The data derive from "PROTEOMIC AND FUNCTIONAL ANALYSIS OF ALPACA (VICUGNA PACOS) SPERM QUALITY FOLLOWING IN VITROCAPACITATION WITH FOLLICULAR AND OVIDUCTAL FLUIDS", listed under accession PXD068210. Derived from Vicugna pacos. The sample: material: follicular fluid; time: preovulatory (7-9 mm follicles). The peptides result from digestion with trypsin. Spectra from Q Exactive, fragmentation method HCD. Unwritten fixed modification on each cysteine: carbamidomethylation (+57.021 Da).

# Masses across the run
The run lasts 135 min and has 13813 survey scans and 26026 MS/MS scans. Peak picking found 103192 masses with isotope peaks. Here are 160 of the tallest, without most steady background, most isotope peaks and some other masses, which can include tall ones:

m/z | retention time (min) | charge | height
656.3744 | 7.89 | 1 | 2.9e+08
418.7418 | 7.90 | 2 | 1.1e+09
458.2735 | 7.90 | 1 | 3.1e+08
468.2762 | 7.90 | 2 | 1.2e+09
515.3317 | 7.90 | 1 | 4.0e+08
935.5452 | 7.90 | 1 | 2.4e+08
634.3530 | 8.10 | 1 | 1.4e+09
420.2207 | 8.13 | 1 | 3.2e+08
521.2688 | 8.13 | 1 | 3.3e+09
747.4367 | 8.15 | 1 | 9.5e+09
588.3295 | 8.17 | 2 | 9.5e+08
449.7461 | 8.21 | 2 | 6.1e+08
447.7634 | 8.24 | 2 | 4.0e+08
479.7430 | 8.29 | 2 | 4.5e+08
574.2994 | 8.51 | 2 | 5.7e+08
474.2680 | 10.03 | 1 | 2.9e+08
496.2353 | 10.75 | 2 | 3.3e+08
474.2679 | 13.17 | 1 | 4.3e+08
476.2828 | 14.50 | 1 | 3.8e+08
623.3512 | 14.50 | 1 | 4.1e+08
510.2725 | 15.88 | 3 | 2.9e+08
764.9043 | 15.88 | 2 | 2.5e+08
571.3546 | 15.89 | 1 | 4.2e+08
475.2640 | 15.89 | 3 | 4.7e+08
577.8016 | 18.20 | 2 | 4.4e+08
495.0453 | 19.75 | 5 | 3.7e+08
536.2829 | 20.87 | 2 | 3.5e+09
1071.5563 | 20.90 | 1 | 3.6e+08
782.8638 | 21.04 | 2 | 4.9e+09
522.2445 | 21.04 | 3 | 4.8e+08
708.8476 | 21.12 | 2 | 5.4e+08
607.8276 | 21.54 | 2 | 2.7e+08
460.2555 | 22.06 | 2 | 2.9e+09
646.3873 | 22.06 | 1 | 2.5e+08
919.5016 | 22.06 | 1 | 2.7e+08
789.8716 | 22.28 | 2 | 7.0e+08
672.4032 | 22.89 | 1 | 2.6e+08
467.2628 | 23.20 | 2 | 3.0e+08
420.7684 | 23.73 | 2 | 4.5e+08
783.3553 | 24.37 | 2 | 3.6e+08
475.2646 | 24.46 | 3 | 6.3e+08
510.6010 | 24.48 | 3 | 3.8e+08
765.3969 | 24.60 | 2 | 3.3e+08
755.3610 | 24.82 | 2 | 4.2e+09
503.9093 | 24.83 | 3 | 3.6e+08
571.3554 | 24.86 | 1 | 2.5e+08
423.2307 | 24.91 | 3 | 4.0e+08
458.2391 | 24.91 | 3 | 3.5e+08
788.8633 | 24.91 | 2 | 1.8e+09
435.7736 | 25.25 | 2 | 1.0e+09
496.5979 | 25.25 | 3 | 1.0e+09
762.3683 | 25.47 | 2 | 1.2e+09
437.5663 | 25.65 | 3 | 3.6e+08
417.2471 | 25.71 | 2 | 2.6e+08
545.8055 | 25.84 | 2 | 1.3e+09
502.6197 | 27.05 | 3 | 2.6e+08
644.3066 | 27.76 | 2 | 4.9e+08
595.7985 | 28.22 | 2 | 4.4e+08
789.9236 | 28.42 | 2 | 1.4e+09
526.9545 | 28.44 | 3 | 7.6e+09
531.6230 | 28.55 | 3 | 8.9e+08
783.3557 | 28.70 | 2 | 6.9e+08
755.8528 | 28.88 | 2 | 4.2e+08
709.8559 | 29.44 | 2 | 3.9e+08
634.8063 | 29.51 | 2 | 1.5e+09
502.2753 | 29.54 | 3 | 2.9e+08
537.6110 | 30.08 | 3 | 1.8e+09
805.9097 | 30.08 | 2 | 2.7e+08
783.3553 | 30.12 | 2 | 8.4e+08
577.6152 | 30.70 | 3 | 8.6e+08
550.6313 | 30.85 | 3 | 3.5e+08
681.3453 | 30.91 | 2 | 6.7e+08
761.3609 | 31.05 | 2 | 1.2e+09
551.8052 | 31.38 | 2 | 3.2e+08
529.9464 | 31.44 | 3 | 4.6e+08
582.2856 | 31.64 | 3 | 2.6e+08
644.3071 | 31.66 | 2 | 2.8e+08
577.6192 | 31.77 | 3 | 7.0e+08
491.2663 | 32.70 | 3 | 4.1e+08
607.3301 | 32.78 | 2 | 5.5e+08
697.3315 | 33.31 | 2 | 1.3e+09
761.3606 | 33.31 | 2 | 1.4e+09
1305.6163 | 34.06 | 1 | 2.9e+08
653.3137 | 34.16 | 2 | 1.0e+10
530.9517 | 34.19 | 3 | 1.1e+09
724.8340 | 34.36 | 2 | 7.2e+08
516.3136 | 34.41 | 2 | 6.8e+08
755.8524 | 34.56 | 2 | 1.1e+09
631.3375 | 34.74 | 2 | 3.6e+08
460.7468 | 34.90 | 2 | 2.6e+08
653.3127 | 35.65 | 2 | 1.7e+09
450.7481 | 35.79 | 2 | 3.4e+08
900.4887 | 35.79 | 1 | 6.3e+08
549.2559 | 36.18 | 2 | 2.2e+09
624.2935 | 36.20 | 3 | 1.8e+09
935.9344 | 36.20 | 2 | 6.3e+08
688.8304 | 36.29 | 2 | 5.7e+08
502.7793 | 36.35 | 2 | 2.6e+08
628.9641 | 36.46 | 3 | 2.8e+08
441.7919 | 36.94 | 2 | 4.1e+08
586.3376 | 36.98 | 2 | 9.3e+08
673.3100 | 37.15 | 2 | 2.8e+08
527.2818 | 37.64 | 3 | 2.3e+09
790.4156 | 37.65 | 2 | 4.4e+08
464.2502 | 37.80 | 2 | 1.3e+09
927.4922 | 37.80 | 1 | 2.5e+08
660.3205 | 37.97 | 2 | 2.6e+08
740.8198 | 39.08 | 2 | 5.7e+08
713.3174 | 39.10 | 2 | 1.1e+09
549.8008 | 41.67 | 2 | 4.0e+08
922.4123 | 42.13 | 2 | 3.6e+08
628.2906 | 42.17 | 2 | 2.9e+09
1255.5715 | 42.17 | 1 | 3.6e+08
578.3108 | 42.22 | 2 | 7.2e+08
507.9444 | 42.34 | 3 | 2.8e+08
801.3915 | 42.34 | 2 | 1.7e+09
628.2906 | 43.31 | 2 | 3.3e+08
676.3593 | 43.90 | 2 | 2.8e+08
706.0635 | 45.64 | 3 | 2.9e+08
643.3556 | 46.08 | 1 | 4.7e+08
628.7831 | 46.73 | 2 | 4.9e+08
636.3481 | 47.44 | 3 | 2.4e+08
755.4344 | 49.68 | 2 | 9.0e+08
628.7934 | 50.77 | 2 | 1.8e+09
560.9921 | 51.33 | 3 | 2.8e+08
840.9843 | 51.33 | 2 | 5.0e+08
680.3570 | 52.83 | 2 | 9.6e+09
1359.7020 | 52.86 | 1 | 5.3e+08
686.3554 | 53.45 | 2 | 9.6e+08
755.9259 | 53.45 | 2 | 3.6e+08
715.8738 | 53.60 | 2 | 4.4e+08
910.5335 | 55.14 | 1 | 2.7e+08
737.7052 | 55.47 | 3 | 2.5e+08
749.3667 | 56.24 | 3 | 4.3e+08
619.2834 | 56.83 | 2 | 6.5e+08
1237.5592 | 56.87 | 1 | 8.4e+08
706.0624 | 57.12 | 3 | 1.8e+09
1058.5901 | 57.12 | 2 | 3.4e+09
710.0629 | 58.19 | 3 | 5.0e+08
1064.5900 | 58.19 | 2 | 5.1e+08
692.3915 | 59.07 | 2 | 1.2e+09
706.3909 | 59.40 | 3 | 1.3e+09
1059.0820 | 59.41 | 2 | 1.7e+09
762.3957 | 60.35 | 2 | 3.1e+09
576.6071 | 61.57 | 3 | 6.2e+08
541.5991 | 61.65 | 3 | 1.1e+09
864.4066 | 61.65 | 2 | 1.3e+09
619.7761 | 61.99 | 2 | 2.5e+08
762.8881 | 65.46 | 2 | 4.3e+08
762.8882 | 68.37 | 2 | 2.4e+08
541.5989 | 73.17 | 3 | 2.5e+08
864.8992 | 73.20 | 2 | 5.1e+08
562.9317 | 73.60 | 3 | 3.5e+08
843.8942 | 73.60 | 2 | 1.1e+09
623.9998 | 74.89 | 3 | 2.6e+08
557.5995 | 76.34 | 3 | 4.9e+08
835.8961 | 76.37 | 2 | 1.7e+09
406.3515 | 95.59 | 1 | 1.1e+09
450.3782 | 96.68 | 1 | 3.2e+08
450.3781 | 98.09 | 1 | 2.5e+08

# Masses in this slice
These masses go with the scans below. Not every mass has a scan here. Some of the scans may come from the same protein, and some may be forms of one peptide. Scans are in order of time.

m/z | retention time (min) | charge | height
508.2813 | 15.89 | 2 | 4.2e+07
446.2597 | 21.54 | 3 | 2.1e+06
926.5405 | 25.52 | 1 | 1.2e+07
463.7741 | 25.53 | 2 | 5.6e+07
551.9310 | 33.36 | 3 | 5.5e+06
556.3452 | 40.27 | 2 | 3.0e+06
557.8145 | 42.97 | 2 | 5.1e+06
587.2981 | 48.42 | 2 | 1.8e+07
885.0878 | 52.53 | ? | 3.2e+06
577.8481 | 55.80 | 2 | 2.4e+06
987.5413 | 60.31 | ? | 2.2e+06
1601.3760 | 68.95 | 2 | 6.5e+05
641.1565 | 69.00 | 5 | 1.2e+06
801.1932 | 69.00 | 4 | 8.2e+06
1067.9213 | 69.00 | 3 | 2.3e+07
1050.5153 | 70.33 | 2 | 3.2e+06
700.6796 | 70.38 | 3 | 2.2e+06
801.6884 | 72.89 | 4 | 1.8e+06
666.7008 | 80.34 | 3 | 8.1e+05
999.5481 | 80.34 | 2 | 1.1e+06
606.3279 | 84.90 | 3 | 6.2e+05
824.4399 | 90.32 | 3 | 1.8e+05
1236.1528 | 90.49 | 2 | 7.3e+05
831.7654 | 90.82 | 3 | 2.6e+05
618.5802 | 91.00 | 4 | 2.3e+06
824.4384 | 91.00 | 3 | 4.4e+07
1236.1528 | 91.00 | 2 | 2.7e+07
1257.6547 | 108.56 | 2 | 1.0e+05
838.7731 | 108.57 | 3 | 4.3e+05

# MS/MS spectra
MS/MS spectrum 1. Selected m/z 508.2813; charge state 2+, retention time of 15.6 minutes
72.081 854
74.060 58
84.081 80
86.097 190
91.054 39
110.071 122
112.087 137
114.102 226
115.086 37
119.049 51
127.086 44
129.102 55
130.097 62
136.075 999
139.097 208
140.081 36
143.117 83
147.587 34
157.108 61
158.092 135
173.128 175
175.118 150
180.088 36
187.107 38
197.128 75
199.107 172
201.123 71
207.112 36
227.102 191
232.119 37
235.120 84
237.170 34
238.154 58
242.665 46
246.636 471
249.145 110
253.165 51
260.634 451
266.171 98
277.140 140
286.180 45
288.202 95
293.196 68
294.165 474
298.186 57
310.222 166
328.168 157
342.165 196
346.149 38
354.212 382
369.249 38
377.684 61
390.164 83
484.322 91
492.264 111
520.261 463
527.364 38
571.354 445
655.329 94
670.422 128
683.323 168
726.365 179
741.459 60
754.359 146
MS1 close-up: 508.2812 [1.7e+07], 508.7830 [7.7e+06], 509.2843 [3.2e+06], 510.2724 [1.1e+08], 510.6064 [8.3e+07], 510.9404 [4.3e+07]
Assignments: no assignments
Peptide candidates: not identified

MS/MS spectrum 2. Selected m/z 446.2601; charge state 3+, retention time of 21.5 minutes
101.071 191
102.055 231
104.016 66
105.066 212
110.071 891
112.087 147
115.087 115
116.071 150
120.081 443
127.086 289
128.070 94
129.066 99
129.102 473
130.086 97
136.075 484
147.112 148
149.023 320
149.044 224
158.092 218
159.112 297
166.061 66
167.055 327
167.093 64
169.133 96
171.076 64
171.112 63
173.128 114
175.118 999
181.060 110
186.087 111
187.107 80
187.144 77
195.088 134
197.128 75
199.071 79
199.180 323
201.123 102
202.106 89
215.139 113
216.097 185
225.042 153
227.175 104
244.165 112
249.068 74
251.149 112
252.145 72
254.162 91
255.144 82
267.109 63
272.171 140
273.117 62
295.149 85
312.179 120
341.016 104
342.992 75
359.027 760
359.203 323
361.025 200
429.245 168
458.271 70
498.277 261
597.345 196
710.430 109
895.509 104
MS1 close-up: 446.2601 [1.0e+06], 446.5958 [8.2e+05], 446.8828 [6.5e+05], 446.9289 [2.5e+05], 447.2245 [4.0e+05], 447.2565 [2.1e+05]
Assignments: 175.118 [y1] | 312.179 [y2] | 498.277 [y4] | 597.345 [y5] | 710.430 [y6] | 895.509 [y8] | 227.175 [b2] | 158.092 [y1-NH3] | 295.149 [y2-NH3] | 199.180 [a2] | 273.117 [internal SQG] | 101.071 [Imm-Q] | 110.071 [Imm-H] | 112.087 [Imm-R-NH3]
Peptide candidates:
#1 ILSQGQIVSVHR (99%)
From: Complement C4-A (C4A, A0ABM5BYE7)

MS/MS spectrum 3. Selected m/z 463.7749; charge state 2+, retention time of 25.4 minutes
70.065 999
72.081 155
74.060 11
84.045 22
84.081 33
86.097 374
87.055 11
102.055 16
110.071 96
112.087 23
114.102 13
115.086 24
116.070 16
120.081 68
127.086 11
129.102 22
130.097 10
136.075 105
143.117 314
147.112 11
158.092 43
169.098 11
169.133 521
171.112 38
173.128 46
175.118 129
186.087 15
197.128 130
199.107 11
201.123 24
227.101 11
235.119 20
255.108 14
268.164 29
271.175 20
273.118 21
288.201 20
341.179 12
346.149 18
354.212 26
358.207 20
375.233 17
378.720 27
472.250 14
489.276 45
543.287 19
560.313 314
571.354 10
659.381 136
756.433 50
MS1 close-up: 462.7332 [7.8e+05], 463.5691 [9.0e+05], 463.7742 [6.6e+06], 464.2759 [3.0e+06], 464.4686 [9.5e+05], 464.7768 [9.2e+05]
Assignments: 175.118 [y1] | 288.201 [y2] | 375.233 [y3] | 489.276 [y4] | 560.313 [y5] | 659.381 [y6] | 756.433 [y7] | 378.720 [y7^2] | 171.112 [b2] | 268.164 [b3] | 158.092 [y1-NH3] | 271.175 [y2-NH3] | 358.207 [y3-NH3] | 472.250 [y4-NH3] | 543.287 [y5-NH3] | 143.117 [a2] | 169.133 [internal PV-CO] | 173.128 [internal SL-CO] | 186.087 [internal AN] | 197.128 [internal PV] | 201.123 [internal SL] | 255.108 [internal ANS-H2O] | 273.118 [internal ANS] | 70.065 [Imm-P] | 72.081 [Imm-V] | 86.097 [Imm-L/I] | 87.055 [Imm-N] | 112.087 [Imm-R-NH3]
Peptide candidates:
#1 GLPVANSLR (99%)
From: Complement C4-A (C4A, A0ABM5BYE7)

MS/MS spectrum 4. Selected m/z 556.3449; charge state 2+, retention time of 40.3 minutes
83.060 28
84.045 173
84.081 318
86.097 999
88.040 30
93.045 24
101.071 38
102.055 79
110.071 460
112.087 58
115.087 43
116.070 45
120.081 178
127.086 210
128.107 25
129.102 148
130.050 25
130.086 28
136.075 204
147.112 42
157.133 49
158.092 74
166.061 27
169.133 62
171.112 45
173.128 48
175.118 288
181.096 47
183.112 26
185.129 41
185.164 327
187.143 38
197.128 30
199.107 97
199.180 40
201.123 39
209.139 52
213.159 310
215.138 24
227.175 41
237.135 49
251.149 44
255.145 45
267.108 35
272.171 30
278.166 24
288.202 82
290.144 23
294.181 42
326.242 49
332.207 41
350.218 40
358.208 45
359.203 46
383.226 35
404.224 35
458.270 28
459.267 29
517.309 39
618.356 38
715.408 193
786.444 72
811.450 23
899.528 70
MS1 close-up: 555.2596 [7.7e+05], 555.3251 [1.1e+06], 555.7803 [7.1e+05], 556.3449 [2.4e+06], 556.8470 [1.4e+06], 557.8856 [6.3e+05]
Assignments: 175.118 [y1] | 404.224 [y4] | 517.309 [y5] | 618.356 [y6] | 715.408 [y7] | 358.208 [y7^2] | 786.444 [y8] | 899.528 [y9] | 213.159 [b2] | 326.242 [b3] | 158.092 [y1-NH3] | 185.164 [a2] | 157.133 [internal LA-CO] | 171.112 [internal PT-CO] | 181.096 [internal PT-H2O] | 185.129 [internal LA] | 187.143 [internal TL-CO] | 197.128 [internal TL-H2O] | 199.107 [internal PT] | 199.180 [internal LL-CO] | 215.138 [internal TL] | 227.175 [internal LL] | 383.226 [internal LAPT] | 86.097 [Imm-L/I] | 112.087 [Imm-R-NH3]
Peptide candidates:
#1 VLLAPTLAASR (99%)
From: Complement C4-A (C4A, A0ABM5BYE7)

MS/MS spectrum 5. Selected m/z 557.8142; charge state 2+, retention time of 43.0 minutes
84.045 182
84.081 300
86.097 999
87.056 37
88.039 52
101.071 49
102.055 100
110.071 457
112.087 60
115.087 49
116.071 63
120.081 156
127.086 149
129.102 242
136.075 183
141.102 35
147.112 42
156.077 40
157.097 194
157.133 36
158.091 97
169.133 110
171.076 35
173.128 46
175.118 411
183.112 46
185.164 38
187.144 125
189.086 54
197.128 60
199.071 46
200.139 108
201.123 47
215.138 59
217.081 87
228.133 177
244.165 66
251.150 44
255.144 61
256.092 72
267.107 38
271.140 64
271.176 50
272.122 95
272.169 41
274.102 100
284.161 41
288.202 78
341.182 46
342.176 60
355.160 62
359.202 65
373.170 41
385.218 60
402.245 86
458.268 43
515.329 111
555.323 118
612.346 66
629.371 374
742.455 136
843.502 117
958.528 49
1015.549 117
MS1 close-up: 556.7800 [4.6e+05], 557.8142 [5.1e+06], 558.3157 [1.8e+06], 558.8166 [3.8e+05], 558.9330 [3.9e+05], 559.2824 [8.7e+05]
Assignments: 175.118 [y1] | 288.202 [y2] | 402.245 [y3] | 515.329 [y4] | 629.371 [y5] | 742.455 [y6] | 843.502 [y7] | 958.528 [y8] | 1015.549 [y9] | 157.097 [b2] | 272.122 [b3] | 373.170 [b4] | 158.091 [y1-NH3] | 271.176 [y2-NH3] | 385.218 [y3-NH3] | 612.346 [y5-NH3] | 355.160 [b4-H2O] | 129.102 [a2] | 187.144 [internal TI-CO] | 189.086 [internal DT-CO] | 197.128 [internal TI-H2O] | 199.071 [internal DT-H2O] | 200.139 [internal IN-CO] | 215.138 [internal TI] | 217.081 [internal DT] | 228.133 [internal IN] | 256.092 [internal GDT-H2O] | 274.102 [internal GDT] | 342.176 [internal NLN] | 86.097 [Imm-L/I] | 87.056 [Imm-N] | 88.039 [Imm-D] | 112.087 [Imm-R-NH3]
Peptide candidates:
#1 VGDTINLNLR (99%)
From: Complement C4-A (C4A, A0ABM5BYE7)

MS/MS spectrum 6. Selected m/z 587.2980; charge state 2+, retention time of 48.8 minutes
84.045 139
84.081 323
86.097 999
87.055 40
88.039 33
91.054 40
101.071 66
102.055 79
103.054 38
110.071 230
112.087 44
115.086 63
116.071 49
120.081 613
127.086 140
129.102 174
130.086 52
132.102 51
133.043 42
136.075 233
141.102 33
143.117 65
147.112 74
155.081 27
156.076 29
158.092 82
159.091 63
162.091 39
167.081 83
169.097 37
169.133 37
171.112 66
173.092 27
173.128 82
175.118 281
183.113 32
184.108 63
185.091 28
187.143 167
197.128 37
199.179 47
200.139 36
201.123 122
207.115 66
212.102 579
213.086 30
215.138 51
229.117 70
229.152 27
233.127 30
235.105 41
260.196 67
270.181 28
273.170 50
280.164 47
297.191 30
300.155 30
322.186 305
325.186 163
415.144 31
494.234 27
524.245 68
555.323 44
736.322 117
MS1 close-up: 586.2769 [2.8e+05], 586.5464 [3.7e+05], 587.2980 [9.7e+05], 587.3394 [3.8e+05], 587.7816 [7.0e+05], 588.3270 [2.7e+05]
Assignments: 175.118 [y1] | 322.186 [y2] | 524.245 [y4] | 736.322 [y6] | 212.102 [b2] | 325.186 [b3] | 158.092 [y1-NH3] | 184.108 [a2] | 297.191 [a3] | 185.091 [internal PD-CO] | 213.086 [internal PD] | 415.144 [internal PDSD] | 86.097 [Imm-L/I] | 87.055 [Imm-N] | 88.039 [Imm-D] | 112.087 [Imm-R-NH3] | 120.081 [Imm-F]
Peptide candidates:
#1 PNIIPDSDFR (98%)
From: Complement C4-A (C4A, A0ABM5BYE7)

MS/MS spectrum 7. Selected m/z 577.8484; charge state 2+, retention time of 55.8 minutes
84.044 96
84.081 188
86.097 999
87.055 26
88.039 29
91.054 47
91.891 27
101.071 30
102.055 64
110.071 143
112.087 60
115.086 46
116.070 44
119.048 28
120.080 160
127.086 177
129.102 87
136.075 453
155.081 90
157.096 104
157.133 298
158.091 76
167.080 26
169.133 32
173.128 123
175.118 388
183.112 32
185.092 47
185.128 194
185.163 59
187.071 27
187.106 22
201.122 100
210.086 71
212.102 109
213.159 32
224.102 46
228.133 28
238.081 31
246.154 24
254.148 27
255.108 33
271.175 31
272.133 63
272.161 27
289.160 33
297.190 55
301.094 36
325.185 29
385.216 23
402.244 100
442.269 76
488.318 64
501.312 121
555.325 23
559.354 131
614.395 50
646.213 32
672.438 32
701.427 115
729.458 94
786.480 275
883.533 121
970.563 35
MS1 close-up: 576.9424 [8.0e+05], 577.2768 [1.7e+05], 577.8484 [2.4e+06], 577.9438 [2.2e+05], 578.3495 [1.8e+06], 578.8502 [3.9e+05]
Assignments: 175.118 [y1] | 488.318 [y4] | 559.354 [y5] | 672.438 [y6] | 729.458 [y7] | 786.480 [y8] | 883.533 [y9] | 442.269 [y9^2] | 970.563 [y10] | 185.128 [b2] | 272.161 [b3] | 158.091 [y1-NH3] | 271.175 [y2-NH3] | 254.148 [b3-H2O] | 157.133 [a2] | 127.086 [internal PG-CO] | 155.081 [internal PG] | 157.096 [internal SP-CO] | 167.080 [internal SP-H2O] | 173.128 [internal LS-CO] | 183.112 [internal LS-H2O] | 185.092 [internal SP] | 201.122 [internal LS] | 212.102 [internal PGG] | 228.133 [internal GGL] | 325.185 [internal PGGL] | 86.097 [Imm-L/I] | 112.087 [Imm-R-NH3]
Peptide candidates:
#1 ALSPGGLASLLR (99%)
From: Complement C4-A (C4A, A0ABM5BYE7)

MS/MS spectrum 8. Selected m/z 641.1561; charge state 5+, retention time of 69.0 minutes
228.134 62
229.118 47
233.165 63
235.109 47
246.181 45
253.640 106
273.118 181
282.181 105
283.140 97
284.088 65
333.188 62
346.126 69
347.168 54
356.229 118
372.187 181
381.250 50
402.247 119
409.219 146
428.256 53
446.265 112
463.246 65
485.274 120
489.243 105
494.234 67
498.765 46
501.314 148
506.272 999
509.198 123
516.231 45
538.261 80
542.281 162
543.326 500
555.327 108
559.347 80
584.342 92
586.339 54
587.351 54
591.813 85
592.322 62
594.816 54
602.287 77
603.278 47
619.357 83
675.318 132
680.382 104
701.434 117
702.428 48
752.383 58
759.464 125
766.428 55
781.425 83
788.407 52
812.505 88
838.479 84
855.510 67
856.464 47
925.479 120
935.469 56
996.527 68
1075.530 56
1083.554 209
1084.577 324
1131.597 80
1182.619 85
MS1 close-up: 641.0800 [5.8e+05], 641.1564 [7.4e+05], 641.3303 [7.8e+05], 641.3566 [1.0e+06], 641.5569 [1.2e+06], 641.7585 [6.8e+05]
Assignments: 333.188 [y3] | 446.265 [y4] | 543.326 [y5] | 680.382 [y6] | 781.425 [y7] | 925.479 [y9] | 463.246 [y9^2] | 996.527 [y10] | 498.765 [y10^2] | 1083.554 [y11] | 542.281 [y11^2] | 1182.619 [y12] | 591.813 [y12^2] | 273.118 [b3] | 372.187 [b4] | 485.274 [b5] | 584.342 [b6] | 428.256 [y4-H2O] | 282.181 [internal PIA] | 381.250 [internal VPIA] | 516.231 [internal PTTSE]
Peptide candidates:
#1 SGQVIVPIAVSPTTSEVQLLVSAGSTHPITGR (90%)
From: Complement C4-A (C4A, A0ABM5BYE7)

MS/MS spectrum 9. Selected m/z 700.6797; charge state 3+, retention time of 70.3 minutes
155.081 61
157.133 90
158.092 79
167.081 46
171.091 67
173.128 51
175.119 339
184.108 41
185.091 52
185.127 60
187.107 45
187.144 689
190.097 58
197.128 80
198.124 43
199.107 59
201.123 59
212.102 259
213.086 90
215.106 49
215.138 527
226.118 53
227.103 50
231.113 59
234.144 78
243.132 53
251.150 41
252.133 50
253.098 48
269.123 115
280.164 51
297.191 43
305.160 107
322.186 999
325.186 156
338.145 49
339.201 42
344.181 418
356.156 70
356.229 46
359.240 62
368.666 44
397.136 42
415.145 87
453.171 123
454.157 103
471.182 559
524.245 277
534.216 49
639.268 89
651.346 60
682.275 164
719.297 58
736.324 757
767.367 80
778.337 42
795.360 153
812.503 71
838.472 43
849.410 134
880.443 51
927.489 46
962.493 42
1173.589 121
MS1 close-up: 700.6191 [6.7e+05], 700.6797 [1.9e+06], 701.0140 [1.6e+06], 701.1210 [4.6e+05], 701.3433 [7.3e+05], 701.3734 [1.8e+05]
Compared with scan 6, the neutral mass is about 926.44 Da heavier. The peaks in common include scan 6's y1, y2, y4 and y6.
Assignments: 175.119 [y1] | 322.186 [y2] | 524.245 [y4] | 639.268 [y5] | 736.324 [y6] | 368.666 [y6^2] | 849.410 [y7] | 962.493 [y8] | 1173.589 [y10] | 215.138 [b2] | 344.181 [b3] | 158.092 [y1-NH3] | 305.160 [y2-NH3] | 719.297 [y6-NH3] | 197.128 [b2-H2O] | 187.144 [a2] | 155.081 [internal PG] | 184.108 [internal PN-CO] | 185.091 [internal DP-CO] | 212.102 [internal PN] | 213.086 [internal DP] | 243.132 [internal LE] | 269.123 [internal PGN] | 325.186 [internal PNI] | 356.156 [internal PGNS] | 415.145 [internal PDSD] | 471.182 [internal PGNSD]
Peptide candidates:
#1 TLEIPGNSDPNIIPDSDFR (99%)
From: Complement C4-A (C4A, A0ABM5BYE7)

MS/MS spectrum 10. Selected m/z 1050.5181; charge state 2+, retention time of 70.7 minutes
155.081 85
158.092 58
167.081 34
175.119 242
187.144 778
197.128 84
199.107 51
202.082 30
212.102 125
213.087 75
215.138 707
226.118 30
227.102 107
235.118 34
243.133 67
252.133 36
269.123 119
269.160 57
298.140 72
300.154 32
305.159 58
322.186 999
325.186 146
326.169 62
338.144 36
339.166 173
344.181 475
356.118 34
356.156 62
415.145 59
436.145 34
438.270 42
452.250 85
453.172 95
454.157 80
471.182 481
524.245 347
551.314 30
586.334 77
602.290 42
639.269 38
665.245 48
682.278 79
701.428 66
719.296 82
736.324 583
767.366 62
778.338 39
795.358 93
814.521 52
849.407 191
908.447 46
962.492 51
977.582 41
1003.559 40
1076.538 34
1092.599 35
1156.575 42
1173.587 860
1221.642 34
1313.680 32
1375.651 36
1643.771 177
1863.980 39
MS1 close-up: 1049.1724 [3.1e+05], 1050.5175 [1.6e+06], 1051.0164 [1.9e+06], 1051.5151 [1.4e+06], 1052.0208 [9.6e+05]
Same neutral mass as scan 9, in a different charge state and at about the same time. Recurring here: that scan's y1, y2, y4, y5, y6, y7, y8 and y10.
Assignments: 175.119 [y1] | 322.186 [y2] | 524.245 [y4] | 639.269 [y5] | 736.324 [y6] | 849.407 [y7] | 962.492 [y8] | 1076.538 [y9] | 1173.587 [y10] | 1375.651 [y12] | 1643.771 [y15] | 215.138 [b2] | 344.181 [b3] | 158.092 [y1-NH3] | 305.159 [y2-NH3] | 719.296 [y6-NH3] | 197.128 [b2-H2O] | 326.169 [b3-H2O] | 187.144 [a2] | 155.081 [internal PG] | 202.082 [internal NS] | 212.102 [internal PN] | 213.087 [internal DP] | 243.133 [internal LE] | 269.123 [internal PGN] | 325.186 [internal PNI] | 356.156 [internal PGNS] | 415.145 [internal PDSD] | 438.270 [internal PNII] | 471.182 [internal PGNSD]
Peptide candidates:
#1 TLEIPGNSDPNIIPDSDFR (99%)
From: Complement C4-A (C4A, A0ABM5BYE7)

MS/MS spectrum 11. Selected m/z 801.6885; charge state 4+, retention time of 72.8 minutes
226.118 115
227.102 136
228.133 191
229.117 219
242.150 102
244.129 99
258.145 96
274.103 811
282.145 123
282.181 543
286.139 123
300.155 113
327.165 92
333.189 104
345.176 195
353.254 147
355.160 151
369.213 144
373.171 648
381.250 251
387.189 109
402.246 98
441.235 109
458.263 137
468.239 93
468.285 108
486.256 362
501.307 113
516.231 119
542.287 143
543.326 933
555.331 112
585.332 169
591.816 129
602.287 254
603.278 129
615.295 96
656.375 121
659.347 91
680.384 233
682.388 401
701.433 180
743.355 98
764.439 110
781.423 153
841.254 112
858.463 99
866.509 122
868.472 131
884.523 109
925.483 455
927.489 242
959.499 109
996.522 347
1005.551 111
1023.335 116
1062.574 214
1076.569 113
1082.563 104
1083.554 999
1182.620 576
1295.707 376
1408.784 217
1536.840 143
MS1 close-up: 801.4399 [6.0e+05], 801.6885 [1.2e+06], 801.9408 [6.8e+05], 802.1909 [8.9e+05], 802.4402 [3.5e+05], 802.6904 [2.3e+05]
Assignments: 333.189 [y3] | 543.326 [y5] | 680.384 [y6] | 781.423 [y7] | 868.472 [y8] | 925.483 [y9] | 996.522 [y10] | 1083.554 [y11] | 542.287 [y11^2] | 1182.620 [y12] | 591.816 [y12^2] | 1295.707 [y13] | 1408.784 [y14] | 1536.840 [y15] | 274.103 [b3] | 373.171 [b4] | 486.256 [b5] | 585.332 [b6] | 682.388 [b7] | 866.509 [b9] | 355.160 [b4-H2O] | 468.239 [b5-H2O] | 345.176 [a4] | 458.263 [a5] | 228.133 [internal VQ] | 229.117 [internal Q[+0.9840]V] | 242.150 [internal QL] | 258.145 [internal AVS] | 282.145 [internal PTT-H2O] | 282.181 [internal PIA] | 286.139 [internal GQ[+0.9840]V] | 300.155 [internal PTT] | 369.213 [internal PITG] | 381.250 [internal VPIA] | 387.189 [internal SPTT] | 468.285 [internal PIAVS] | 516.231 [internal PTTSE] | 615.295 [internal PTTSEV]
Peptide candidates:
#1 SGQ[+0.9840]VIVPIAVSPTTSEVQLLVSAGSTHPITGR selected as M+1 (90%)
From: Complement C4-A (C4A, A0ABM5BYE7)

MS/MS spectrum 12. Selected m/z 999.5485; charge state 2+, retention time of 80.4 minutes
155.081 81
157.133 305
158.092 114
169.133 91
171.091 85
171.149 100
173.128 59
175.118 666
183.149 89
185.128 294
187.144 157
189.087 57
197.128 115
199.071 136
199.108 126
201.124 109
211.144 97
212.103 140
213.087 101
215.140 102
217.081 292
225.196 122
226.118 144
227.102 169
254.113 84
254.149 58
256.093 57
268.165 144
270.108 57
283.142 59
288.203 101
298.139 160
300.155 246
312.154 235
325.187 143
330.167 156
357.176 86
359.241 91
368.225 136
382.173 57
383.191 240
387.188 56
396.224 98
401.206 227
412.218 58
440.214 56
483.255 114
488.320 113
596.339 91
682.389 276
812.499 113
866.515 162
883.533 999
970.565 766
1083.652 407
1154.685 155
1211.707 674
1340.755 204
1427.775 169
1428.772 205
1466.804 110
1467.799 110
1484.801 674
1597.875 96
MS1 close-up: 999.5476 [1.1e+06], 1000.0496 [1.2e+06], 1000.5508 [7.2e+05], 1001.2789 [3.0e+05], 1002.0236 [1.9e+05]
Against scan 7, this peptide measures about 843.40 Da heavier. Shared peaks include scan 7's b2, y1, y4, y9 and y10.
Assignments: 175.118 [y1] | 288.203 [y2] | 488.320 [y4] | 883.533 [y9] | 970.565 [y10] | 1083.652 [y11] | 1154.685 [y12] | 1211.707 [y13] | 1340.755 [y14] | 1427.775 [y15] | 1484.801 [y16] | 1597.875 [y17] | 185.128 [b2] | 300.155 [b3] | 401.206 [b4] | 158.092 [y1-NH3] | 866.515 [y9-NH3] | 1466.804 [y16-H2O] | 383.191 [b4-H2O] | 157.133 [a2] | 155.081 [internal PG] | 173.128 [internal LS-CO] | 187.144 [internal TL-CO] | 189.087 [internal DT-CO] | 197.128 [internal TL-H2O] | 199.071 [internal DT-H2O] | 201.124 [internal LS] | 212.103 [internal PGG] | 215.140 [internal TL] | 217.081 [internal DT] | 312.154 [internal LDT-H2O] | 325.187 [internal PGGL] | 330.167 [internal LDT] | 387.188 [internal DTLG] | 396.224 [internal PGGLA] | 483.255 [internal PGGLAS] | 1428.772 [y15 M+1] | 1467.799 [y16-H2O M+1]
Peptide candidates:
#1 ALDTLGSEGALSPGGLASLLR (99%)
From: Complement C4-A (C4A, A0ABM5BYE7)

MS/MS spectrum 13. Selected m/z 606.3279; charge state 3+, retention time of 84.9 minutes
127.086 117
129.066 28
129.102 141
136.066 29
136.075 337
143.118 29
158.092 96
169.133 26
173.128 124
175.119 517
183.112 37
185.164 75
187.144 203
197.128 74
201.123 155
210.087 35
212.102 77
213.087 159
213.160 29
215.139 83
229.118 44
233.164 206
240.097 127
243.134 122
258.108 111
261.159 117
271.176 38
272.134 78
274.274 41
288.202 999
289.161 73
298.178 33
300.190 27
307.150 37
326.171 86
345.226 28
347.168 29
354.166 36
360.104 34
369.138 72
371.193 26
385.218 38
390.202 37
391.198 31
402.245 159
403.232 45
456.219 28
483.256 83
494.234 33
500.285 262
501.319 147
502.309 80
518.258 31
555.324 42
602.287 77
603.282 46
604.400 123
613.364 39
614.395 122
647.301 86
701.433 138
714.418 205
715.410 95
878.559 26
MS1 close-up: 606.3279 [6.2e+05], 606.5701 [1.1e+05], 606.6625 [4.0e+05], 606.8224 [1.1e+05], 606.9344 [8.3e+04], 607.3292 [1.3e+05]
Assignments: 175.119 [y1] | 288.202 [y2] | 403.232 [y3] | 500.285 [y4] | 613.364 [y5] | 714.418 [y6] | 261.159 [b2] | 390.202 [b3] | 518.258 [b4] | 647.301 [b5] | 158.092 [y1-NH3] | 271.176 [y2-NH3] | 385.218 [y3-H2O] | 483.256 [y4-NH3] | 298.178 [y5-H2O^2] | 233.164 [a2] | 187.144 [internal TI-CO] | 197.128 [internal TI-H2O] | 201.123 [internal DL-CO] | 213.087 [internal PD] | 215.139 [internal TI] | 229.118 [internal DL] | 240.097 [internal EQ-H2O] | 243.134 [internal LE] | 258.108 [internal EQ] | 326.171 [internal IPD] | 371.193 [internal LEQ]
Peptide candidates:
#1 FLEQELETITIPDLR (99%)
From: Phospholipid transfer protein (PLTP, A0A6I9I2T0)

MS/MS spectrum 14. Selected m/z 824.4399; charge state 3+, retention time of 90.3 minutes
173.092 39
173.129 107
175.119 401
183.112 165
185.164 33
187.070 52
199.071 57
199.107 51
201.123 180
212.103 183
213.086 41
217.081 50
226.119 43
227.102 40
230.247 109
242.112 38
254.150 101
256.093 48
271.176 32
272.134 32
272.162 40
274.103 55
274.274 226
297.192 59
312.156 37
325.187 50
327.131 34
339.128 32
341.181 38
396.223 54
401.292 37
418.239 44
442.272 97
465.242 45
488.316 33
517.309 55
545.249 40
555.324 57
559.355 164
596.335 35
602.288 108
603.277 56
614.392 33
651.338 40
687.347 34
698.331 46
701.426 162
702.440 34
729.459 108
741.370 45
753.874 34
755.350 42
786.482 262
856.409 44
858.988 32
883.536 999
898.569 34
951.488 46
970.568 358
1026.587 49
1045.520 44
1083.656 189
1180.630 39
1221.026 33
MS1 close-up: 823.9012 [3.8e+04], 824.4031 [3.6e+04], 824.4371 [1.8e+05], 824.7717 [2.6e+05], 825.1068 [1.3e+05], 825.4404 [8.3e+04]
Relative to scan 12, this peptide measures about 473.22 Da heavier. Recurring here: that scan's y1, y4, y9, y10 and y11.
Assignments: 175.119 [y1] | 401.292 [y3] | 488.316 [y4] | 559.355 [y5] | 729.459 [y7] | 786.482 [y8] | 883.536 [y9] | 442.272 [y9^2] | 970.568 [y10] | 1083.656 [y11] | 201.123 [b2] | 272.162 [b3] | 545.249 [b6] | 271.176 [y2-NH3] | 183.112 [b2-H2O] | 254.150 [b3-H2O] | 341.181 [b4-H2O] | 755.350 [b8-H2O] | 856.409 [b9-H2O] | 173.129 [a2] | 173.092 [internal TA] | 187.070 [internal DA] | 199.071 [internal DT-H2O] | 212.103 [internal PGG] | 217.081 [internal DT] | 242.112 [internal SPG] | 256.093 [internal ASD-H2O] | 274.103 [internal ASD] | 325.187 [internal PGGL] | 396.223 [internal PGGLA]
Peptide candidates:
#1 VTASDALDTLGSEGALSPGGLASLLR (90%)
From: Complement C4-A (C4A, A0ABM5BYE7)

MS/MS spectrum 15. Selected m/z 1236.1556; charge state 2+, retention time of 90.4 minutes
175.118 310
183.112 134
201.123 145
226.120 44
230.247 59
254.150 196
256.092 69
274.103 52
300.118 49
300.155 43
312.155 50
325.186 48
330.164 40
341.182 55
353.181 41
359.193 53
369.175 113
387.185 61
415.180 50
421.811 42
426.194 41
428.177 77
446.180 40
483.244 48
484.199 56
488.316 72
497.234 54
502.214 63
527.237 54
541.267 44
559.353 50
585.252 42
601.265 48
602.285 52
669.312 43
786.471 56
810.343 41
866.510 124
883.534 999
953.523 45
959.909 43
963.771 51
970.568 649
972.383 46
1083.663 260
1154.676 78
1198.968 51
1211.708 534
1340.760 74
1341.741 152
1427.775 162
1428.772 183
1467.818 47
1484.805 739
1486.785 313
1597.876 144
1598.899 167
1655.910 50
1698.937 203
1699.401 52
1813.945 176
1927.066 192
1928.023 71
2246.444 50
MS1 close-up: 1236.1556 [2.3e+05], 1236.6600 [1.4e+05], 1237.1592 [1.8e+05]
The same neutral mass as scan 14, at another charge and at about the same time. The peaks in common include that scan's b2, y1, y4, y5, y8, y9, y10 and y11.
Assignments: 175.118 [y1] | 488.316 [y4] | 559.353 [y5] | 786.471 [y8] | 883.534 [y9] | 970.568 [y10] | 1083.663 [y11] | 1154.676 [y12] | 1211.708 [y13] | 1340.760 [y14] | 1427.775 [y15] | 1484.805 [y16] | 1597.876 [y17] | 1698.937 [y18] | 1813.945 [y19] | 1927.066 [y20] | 201.123 [b2] | 359.193 [b4] | 866.510 [y9-NH3] | 953.523 [y10-NH3] | 183.112 [b2-H2O] | 254.150 [b3-H2O] | 341.182 [b4-H2O] | 527.237 [b6-H2O] | 256.092 [internal ASD-H2O] | 274.103 [internal ASD] | 300.155 [internal DAL] | 312.155 [internal LDT-H2O] | 325.186 [internal PGGL] | 330.164 [internal LDT] | 387.185 [internal SDAL] | 415.180 [internal DALD] | 1428.772 [y15 M+1]
Peptide candidates:
#1 VTASDALDTLGSEGALSPGGLASLLR (99%)
From: Complement C4-A (C4A, A0ABM5BYE7)

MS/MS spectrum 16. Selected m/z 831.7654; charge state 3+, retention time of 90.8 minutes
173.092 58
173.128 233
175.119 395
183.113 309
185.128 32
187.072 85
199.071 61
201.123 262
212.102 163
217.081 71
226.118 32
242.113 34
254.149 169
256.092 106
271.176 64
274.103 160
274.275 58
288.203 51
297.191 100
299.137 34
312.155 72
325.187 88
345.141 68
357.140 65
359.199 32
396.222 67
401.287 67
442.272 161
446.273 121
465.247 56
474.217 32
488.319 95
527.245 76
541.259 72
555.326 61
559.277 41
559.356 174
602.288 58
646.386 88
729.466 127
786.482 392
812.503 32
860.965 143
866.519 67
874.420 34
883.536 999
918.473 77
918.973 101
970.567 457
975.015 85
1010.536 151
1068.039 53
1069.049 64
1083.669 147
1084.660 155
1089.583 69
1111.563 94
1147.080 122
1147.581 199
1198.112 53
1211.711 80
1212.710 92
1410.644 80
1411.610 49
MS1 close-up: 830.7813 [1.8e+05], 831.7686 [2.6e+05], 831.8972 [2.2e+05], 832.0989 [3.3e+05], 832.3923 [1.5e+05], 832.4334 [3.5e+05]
Against scan 14, this peptide measures about 21.98 Da heavier. Shared peaks include scan 14's y3, y4, y5, y7, y8, y9, y9^2 and y10.
Assignments: 175.119 [y1] | 288.203 [y2] | 401.287 [y3] | 488.319 [y4] | 559.356 [y5] | 729.466 [y7] | 786.482 [y8] | 883.536 [y9] | 442.272 [y9^2] | 970.567 [y10] | 1211.711 [y13] | 860.965 [y18^2] | 918.473 [y19^2] | 975.015 [y20^2] | 1010.536 [y21^2] | 1068.039 [y22^2] | 1111.563 [y23^2] | 1147.080 [y24^2] | 201.123 [b2] | 474.217 [b5] | 874.420 [b9] | 1410.644 [b15] | 271.176 [y2-NH3] | 866.519 [y9-NH3] | 183.113 [b2-H2O] | 254.149 [b3-H2O] | 527.245 [b6-H2O] | 173.128 [a2] | 173.092 [internal TA] | 185.128 [internal AL] | 187.072 [internal DA] | 199.071 [internal DT-H2O] | 212.102 [internal PGG] | 217.081 [internal DT] | 242.113 [internal SPG] | 256.092 [internal ASD-H2O] | 274.103 [internal ASD] | 299.137 [internal SPGG] | 325.187 [internal PGGL] | 345.141 [internal ASDA] | 396.222 [internal PGGLA] | 918.973 [y19^2 M+1] | 1147.581 [y24^2 M+1] | 1212.710 [y13 M+1]
Peptide candidates:
#1 VTASDALDTLGSEGALSPGGLASLLR plus a sodium ion in place of a proton (+21.982 Da), site not determined (90%)
From: Complement C4-A (C4A, A0ABM5BYE7)

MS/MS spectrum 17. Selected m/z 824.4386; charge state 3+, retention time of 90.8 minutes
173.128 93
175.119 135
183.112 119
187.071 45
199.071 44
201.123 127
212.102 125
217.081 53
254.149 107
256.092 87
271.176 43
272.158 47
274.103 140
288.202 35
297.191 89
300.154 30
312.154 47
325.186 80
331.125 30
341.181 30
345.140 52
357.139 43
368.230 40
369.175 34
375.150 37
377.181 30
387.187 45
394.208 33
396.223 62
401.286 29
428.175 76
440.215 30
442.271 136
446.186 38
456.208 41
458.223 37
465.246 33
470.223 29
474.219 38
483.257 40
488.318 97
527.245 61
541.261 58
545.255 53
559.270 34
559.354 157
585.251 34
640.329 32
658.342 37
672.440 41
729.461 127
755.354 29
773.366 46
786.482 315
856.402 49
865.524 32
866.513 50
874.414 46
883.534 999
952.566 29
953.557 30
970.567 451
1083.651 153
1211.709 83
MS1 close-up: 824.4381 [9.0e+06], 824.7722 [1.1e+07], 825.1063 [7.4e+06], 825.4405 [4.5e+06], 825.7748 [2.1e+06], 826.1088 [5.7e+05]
Same neutral mass as scan 15, in a different charge state and at about the same time. Shared peaks include scan 15's y1, y4, y5, y8, y9, y10, y11 and y13.
Assignments: 175.119 [y1] | 288.202 [y2] | 401.286 [y3] | 488.318 [y4] | 559.354 [y5] | 672.440 [y6] | 729.461 [y7] | 786.482 [y8] | 883.534 [y9] | 442.271 [y9^2] | 970.567 [y10] | 1083.651 [y11] | 1211.709 [y13] | 201.123 [b2] | 272.158 [b3] | 474.219 [b5] | 545.255 [b6] | 658.342 [b7] | 773.366 [b8] | 874.414 [b9] | 271.176 [y2-NH3] | 865.524 [y9-H2O] | 866.513 [y9-NH3] | 183.112 [b2-H2O] | 254.149 [b3-H2O] | 341.181 [b4-H2O] | 456.208 [b5-H2O] | 527.245 [b6-H2O] | 640.329 [b7-H2O] | 755.354 [b8-H2O] | 856.402 [b9-H2O] | 173.128 [a2] | 187.071 [internal DA] | 199.071 [internal DT-H2O] | 212.102 [internal PGG] | 217.081 [internal DT] | 256.092 [internal ASD-H2O] | 274.103 [internal ASD] | 300.154 [internal DAL] | 325.186 [internal PGGL] | 331.125 [internal GSEG] | 345.140 [internal ASDA] | 375.150 [internal TASD] | 387.187 [internal SDAL] | 396.223 [internal PGGLA] | 483.257 [internal PGGLAS]
Peptide candidates:
#1 VTASDALDTLGSEGALSPGGLASLLR (99%)
From: Complement C4-A (C4A, A0ABM5BYE7)

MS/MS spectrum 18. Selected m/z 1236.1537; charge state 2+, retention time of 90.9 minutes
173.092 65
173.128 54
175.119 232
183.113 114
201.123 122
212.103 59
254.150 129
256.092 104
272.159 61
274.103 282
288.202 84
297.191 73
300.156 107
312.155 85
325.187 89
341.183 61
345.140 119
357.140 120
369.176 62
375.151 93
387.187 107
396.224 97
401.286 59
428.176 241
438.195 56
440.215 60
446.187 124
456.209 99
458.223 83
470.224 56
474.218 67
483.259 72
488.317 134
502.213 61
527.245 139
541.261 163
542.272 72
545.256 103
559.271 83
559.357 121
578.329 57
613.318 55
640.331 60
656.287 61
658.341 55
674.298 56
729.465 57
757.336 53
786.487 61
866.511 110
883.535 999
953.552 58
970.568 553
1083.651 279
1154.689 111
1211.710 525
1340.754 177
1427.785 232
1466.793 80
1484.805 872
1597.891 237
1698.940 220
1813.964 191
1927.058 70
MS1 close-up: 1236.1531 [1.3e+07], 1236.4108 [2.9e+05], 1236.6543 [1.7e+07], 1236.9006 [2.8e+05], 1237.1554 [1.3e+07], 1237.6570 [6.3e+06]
The same neutral mass as scan 17, at another charge and at about the same time. Recurring here: scan 17's y4, y5, y7, y8, y9, y10, y11 and y13.
Assignments: 175.119 [y1] | 288.202 [y2] | 401.286 [y3] | 488.317 [y4] | 559.357 [y5] | 729.465 [y7] | 786.487 [y8] | 883.535 [y9] | 970.568 [y10] | 1083.651 [y11] | 1154.689 [y12] | 1211.710 [y13] | 1340.754 [y14] | 1427.785 [y15] | 1484.805 [y16] | 1597.891 [y17] | 1698.940 [y18] | 1813.964 [y19] | 1927.058 [y20] | 201.123 [b2] | 272.159 [b3] | 474.218 [b5] | 545.256 [b6] | 658.341 [b7] | 866.511 [y9-NH3] | 1466.793 [y16-H2O] | 183.113 [b2-H2O] | 254.150 [b3-H2O] | 341.183 [b4-H2O] | 456.209 [b5-H2O] | 527.245 [b6-H2O] | 640.331 [b7-H2O] | 173.128 [a2] | 173.092 [internal TA] | 212.103 [internal PGG] | 256.092 [internal ASD-H2O] | 274.103 [internal ASD] | 300.156 [internal DAL] | 325.187 [internal PGGL] | 345.140 [internal ASDA] | 375.151 [internal TASD] | 387.187 [internal SDAL] | 396.224 [internal PGGLA] | 483.259 [internal PGGLAS]
Peptide candidates:
#1 VTASDALDTLGSEGALSPGGLASLLR (99%)
From: Complement C4-A (C4A, A0ABM5BYE7)

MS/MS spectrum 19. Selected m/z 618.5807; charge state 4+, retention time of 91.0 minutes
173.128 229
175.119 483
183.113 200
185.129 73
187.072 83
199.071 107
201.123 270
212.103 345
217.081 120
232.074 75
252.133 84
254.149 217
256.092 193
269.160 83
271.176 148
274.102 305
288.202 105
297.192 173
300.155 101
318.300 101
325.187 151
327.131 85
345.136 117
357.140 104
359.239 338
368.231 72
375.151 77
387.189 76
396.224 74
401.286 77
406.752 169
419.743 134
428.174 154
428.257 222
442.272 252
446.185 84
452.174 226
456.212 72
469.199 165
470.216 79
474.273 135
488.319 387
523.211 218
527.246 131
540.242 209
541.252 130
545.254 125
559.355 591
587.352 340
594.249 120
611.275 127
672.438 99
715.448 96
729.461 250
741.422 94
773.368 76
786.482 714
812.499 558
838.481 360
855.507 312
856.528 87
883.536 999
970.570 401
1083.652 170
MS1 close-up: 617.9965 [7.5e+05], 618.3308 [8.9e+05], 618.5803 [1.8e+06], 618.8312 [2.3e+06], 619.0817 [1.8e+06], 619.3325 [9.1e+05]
The same neutral mass as scan 17, in a different charge state and at about the same time. Shared peaks include that scan's y5, y6, y7, y8, y9, y9^2, y10 and y11.
Assignments: 175.119 [y1] | 288.202 [y2] | 401.286 [y3] | 488.319 [y4] | 559.355 [y5] | 672.438 [y6] | 729.461 [y7] | 786.482 [y8] | 883.536 [y9] | 442.272 [y9^2] | 970.570 [y10] | 1083.652 [y11] | 201.123 [b2] | 545.254 [b6] | 773.368 [b8] | 271.176 [y2-NH3] | 183.113 [b2-H2O] | 254.149 [b3-H2O] | 456.212 [b5-H2O] | 527.246 [b6-H2O] | 173.128 [a2] | 185.129 [internal AL] | 187.072 [internal DA] | 199.071 [internal DT-H2O] | 212.103 [internal PGG] | 217.081 [internal DT] | 256.092 [internal ASD-H2O] | 274.102 [internal ASD] | 300.155 [internal DAL] | 325.187 [internal PGGL] | 375.151 [internal TASD] | 387.189 [internal SDAL] | 396.224 [internal PGGLA]
Peptide candidates:
#1 VTASDALDTLGSEGALSPGGLASLLR (99%)
From: Complement C4-A (C4A, A0ABM5BYE7)

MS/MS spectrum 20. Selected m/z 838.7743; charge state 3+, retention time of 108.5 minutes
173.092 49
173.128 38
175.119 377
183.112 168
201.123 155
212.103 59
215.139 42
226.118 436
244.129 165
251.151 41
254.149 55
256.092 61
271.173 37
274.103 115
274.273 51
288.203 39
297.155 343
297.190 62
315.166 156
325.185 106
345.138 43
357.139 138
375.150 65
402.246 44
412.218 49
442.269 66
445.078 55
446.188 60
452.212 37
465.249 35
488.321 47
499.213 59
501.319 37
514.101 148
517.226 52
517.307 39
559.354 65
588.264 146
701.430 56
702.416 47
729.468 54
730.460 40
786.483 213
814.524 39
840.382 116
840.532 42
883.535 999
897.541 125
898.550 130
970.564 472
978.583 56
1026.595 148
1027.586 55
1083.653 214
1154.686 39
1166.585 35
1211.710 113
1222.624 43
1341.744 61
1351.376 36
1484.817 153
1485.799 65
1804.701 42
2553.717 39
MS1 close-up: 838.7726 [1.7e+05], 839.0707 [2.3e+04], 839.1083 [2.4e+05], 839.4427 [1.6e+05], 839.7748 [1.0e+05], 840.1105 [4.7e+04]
Against scan 14, the neutral mass is about 43.00 Da heavier. Shared peaks include that scan's y4, y5, y7, y8, y9, y9^2, y10 and y11. Shifted by that mass: that scan's b2 to 244.129, b3 to 315.166, b6 to 588.264.
Assignments: 175.119 [y1] | 288.203 [y2] | 488.321 [y4] | 559.354 [y5] | 729.468 [y7] | 786.483 [y8] | 883.535 [y9] | 442.269 [y9^2] | 970.564 [y10] | 1083.653 [y11] | 1154.686 [y12] | 1211.710 [y13] | 1484.817 [y16] | 244.129 [b2] | 315.166 [b3] | 517.226 [b5] | 588.264 [b6] | 271.173 [y2-NH3] | 226.118 [b2-H2O] | 297.155 [b3-H2O] | 499.213 [b5-H2O] | 173.092 [internal TA] | 173.128 [internal LS-CO] | 183.112 [internal LS-H2O] | 201.123 [internal LS] | 212.103 [internal PGG] | 215.139 [internal TL] | 256.092 [internal ASD-H2O] | 274.103 [internal ASD] | 325.185 [internal PGGL] | 345.138 [internal ASDA] | 375.150 [internal TASD]
Peptide candidates:
#1 [+43.0058]-VTASDALDTLGSEGALSPGGLASLLR (90%)
From: Complement C4-A (C4A, A0ABM5BYE7)

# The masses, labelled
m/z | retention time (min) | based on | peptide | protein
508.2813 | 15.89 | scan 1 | not assigned | -
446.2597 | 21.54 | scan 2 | ILSQGQIVSVHR | C4A
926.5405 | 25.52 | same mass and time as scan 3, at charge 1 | GLPVANSLR | C4A
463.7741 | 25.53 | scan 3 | GLPVANSLR | C4A
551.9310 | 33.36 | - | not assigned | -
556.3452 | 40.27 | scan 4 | VLLAPTLAASR | C4A
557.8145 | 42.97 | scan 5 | VGDTINLNLR | C4A
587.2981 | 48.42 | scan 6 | PNIIPDSDFR | C4A
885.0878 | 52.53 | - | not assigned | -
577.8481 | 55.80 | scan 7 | ALSPGGLASLLR | C4A
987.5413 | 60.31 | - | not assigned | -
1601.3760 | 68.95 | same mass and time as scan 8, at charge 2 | SGQVIVPIAVSPTTSEVQLLVSAGSTHPITGR | C4A
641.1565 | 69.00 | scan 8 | SGQVIVPIAVSPTTSEVQLLVSAGSTHPITGR | C4A
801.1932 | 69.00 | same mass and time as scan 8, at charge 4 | SGQVIVPIAVSPTTSEVQLLVSAGSTHPITGR | C4A
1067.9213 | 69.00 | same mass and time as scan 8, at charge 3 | SGQVIVPIAVSPTTSEVQLLVSAGSTHPITGR | C4A
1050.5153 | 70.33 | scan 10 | TLEIPGNSDPNIIPDSDFR | C4A
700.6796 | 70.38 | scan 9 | TLEIPGNSDPNIIPDSDFR | C4A
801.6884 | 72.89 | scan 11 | SGQ[+0.9840]VIVPIAVSPTTSEVQLLVSAGSTHPITGR selected as M+1 | C4A
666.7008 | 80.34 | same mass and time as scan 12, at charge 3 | ALDTLGSEGALSPGGLASLLR | C4A
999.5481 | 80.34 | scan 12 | ALDTLGSEGALSPGGLASLLR | C4A
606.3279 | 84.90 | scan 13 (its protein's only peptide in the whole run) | FLEQELETITIPDLR | PLTP (rests on one peptide)
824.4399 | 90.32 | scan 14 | VTASDALDTLGSEGALSPGGLASLLR | C4A
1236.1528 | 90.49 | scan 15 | VTASDALDTLGSEGALSPGGLASLLR | C4A
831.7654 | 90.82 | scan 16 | VTASDALDTLGSEGALSPGGLASLLR + a sodium ion in place of a proton (+21.982 Da) (site open) | C4A
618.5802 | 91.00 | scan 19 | VTASDALDTLGSEGALSPGGLASLLR | C4A
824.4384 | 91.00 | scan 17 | VTASDALDTLGSEGALSPGGLASLLR | C4A
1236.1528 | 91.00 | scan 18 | VTASDALDTLGSEGALSPGGLASLLR | C4A
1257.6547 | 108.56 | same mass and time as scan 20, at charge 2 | [+43.0058]-VTASDALDTLGSEGALSPGGLASLLR | C4A
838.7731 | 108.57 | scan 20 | [+43.0058]-VTASDALDTLGSEGALSPGGLASLLR | C4A

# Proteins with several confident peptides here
- Scans 2, 3, 4, 5, 6, 7, 8, 9, 10, 11, 12, 14, 15, 16, 17, 18, 19 and 20: 10 peptides of Complement C4-A (C4A, A0ABM5BYE7). These scans cover residues 427-458, 484-493, 509-520, 551-559, 957-975, 980-1005 and 1016-1026 of its 1743 residues.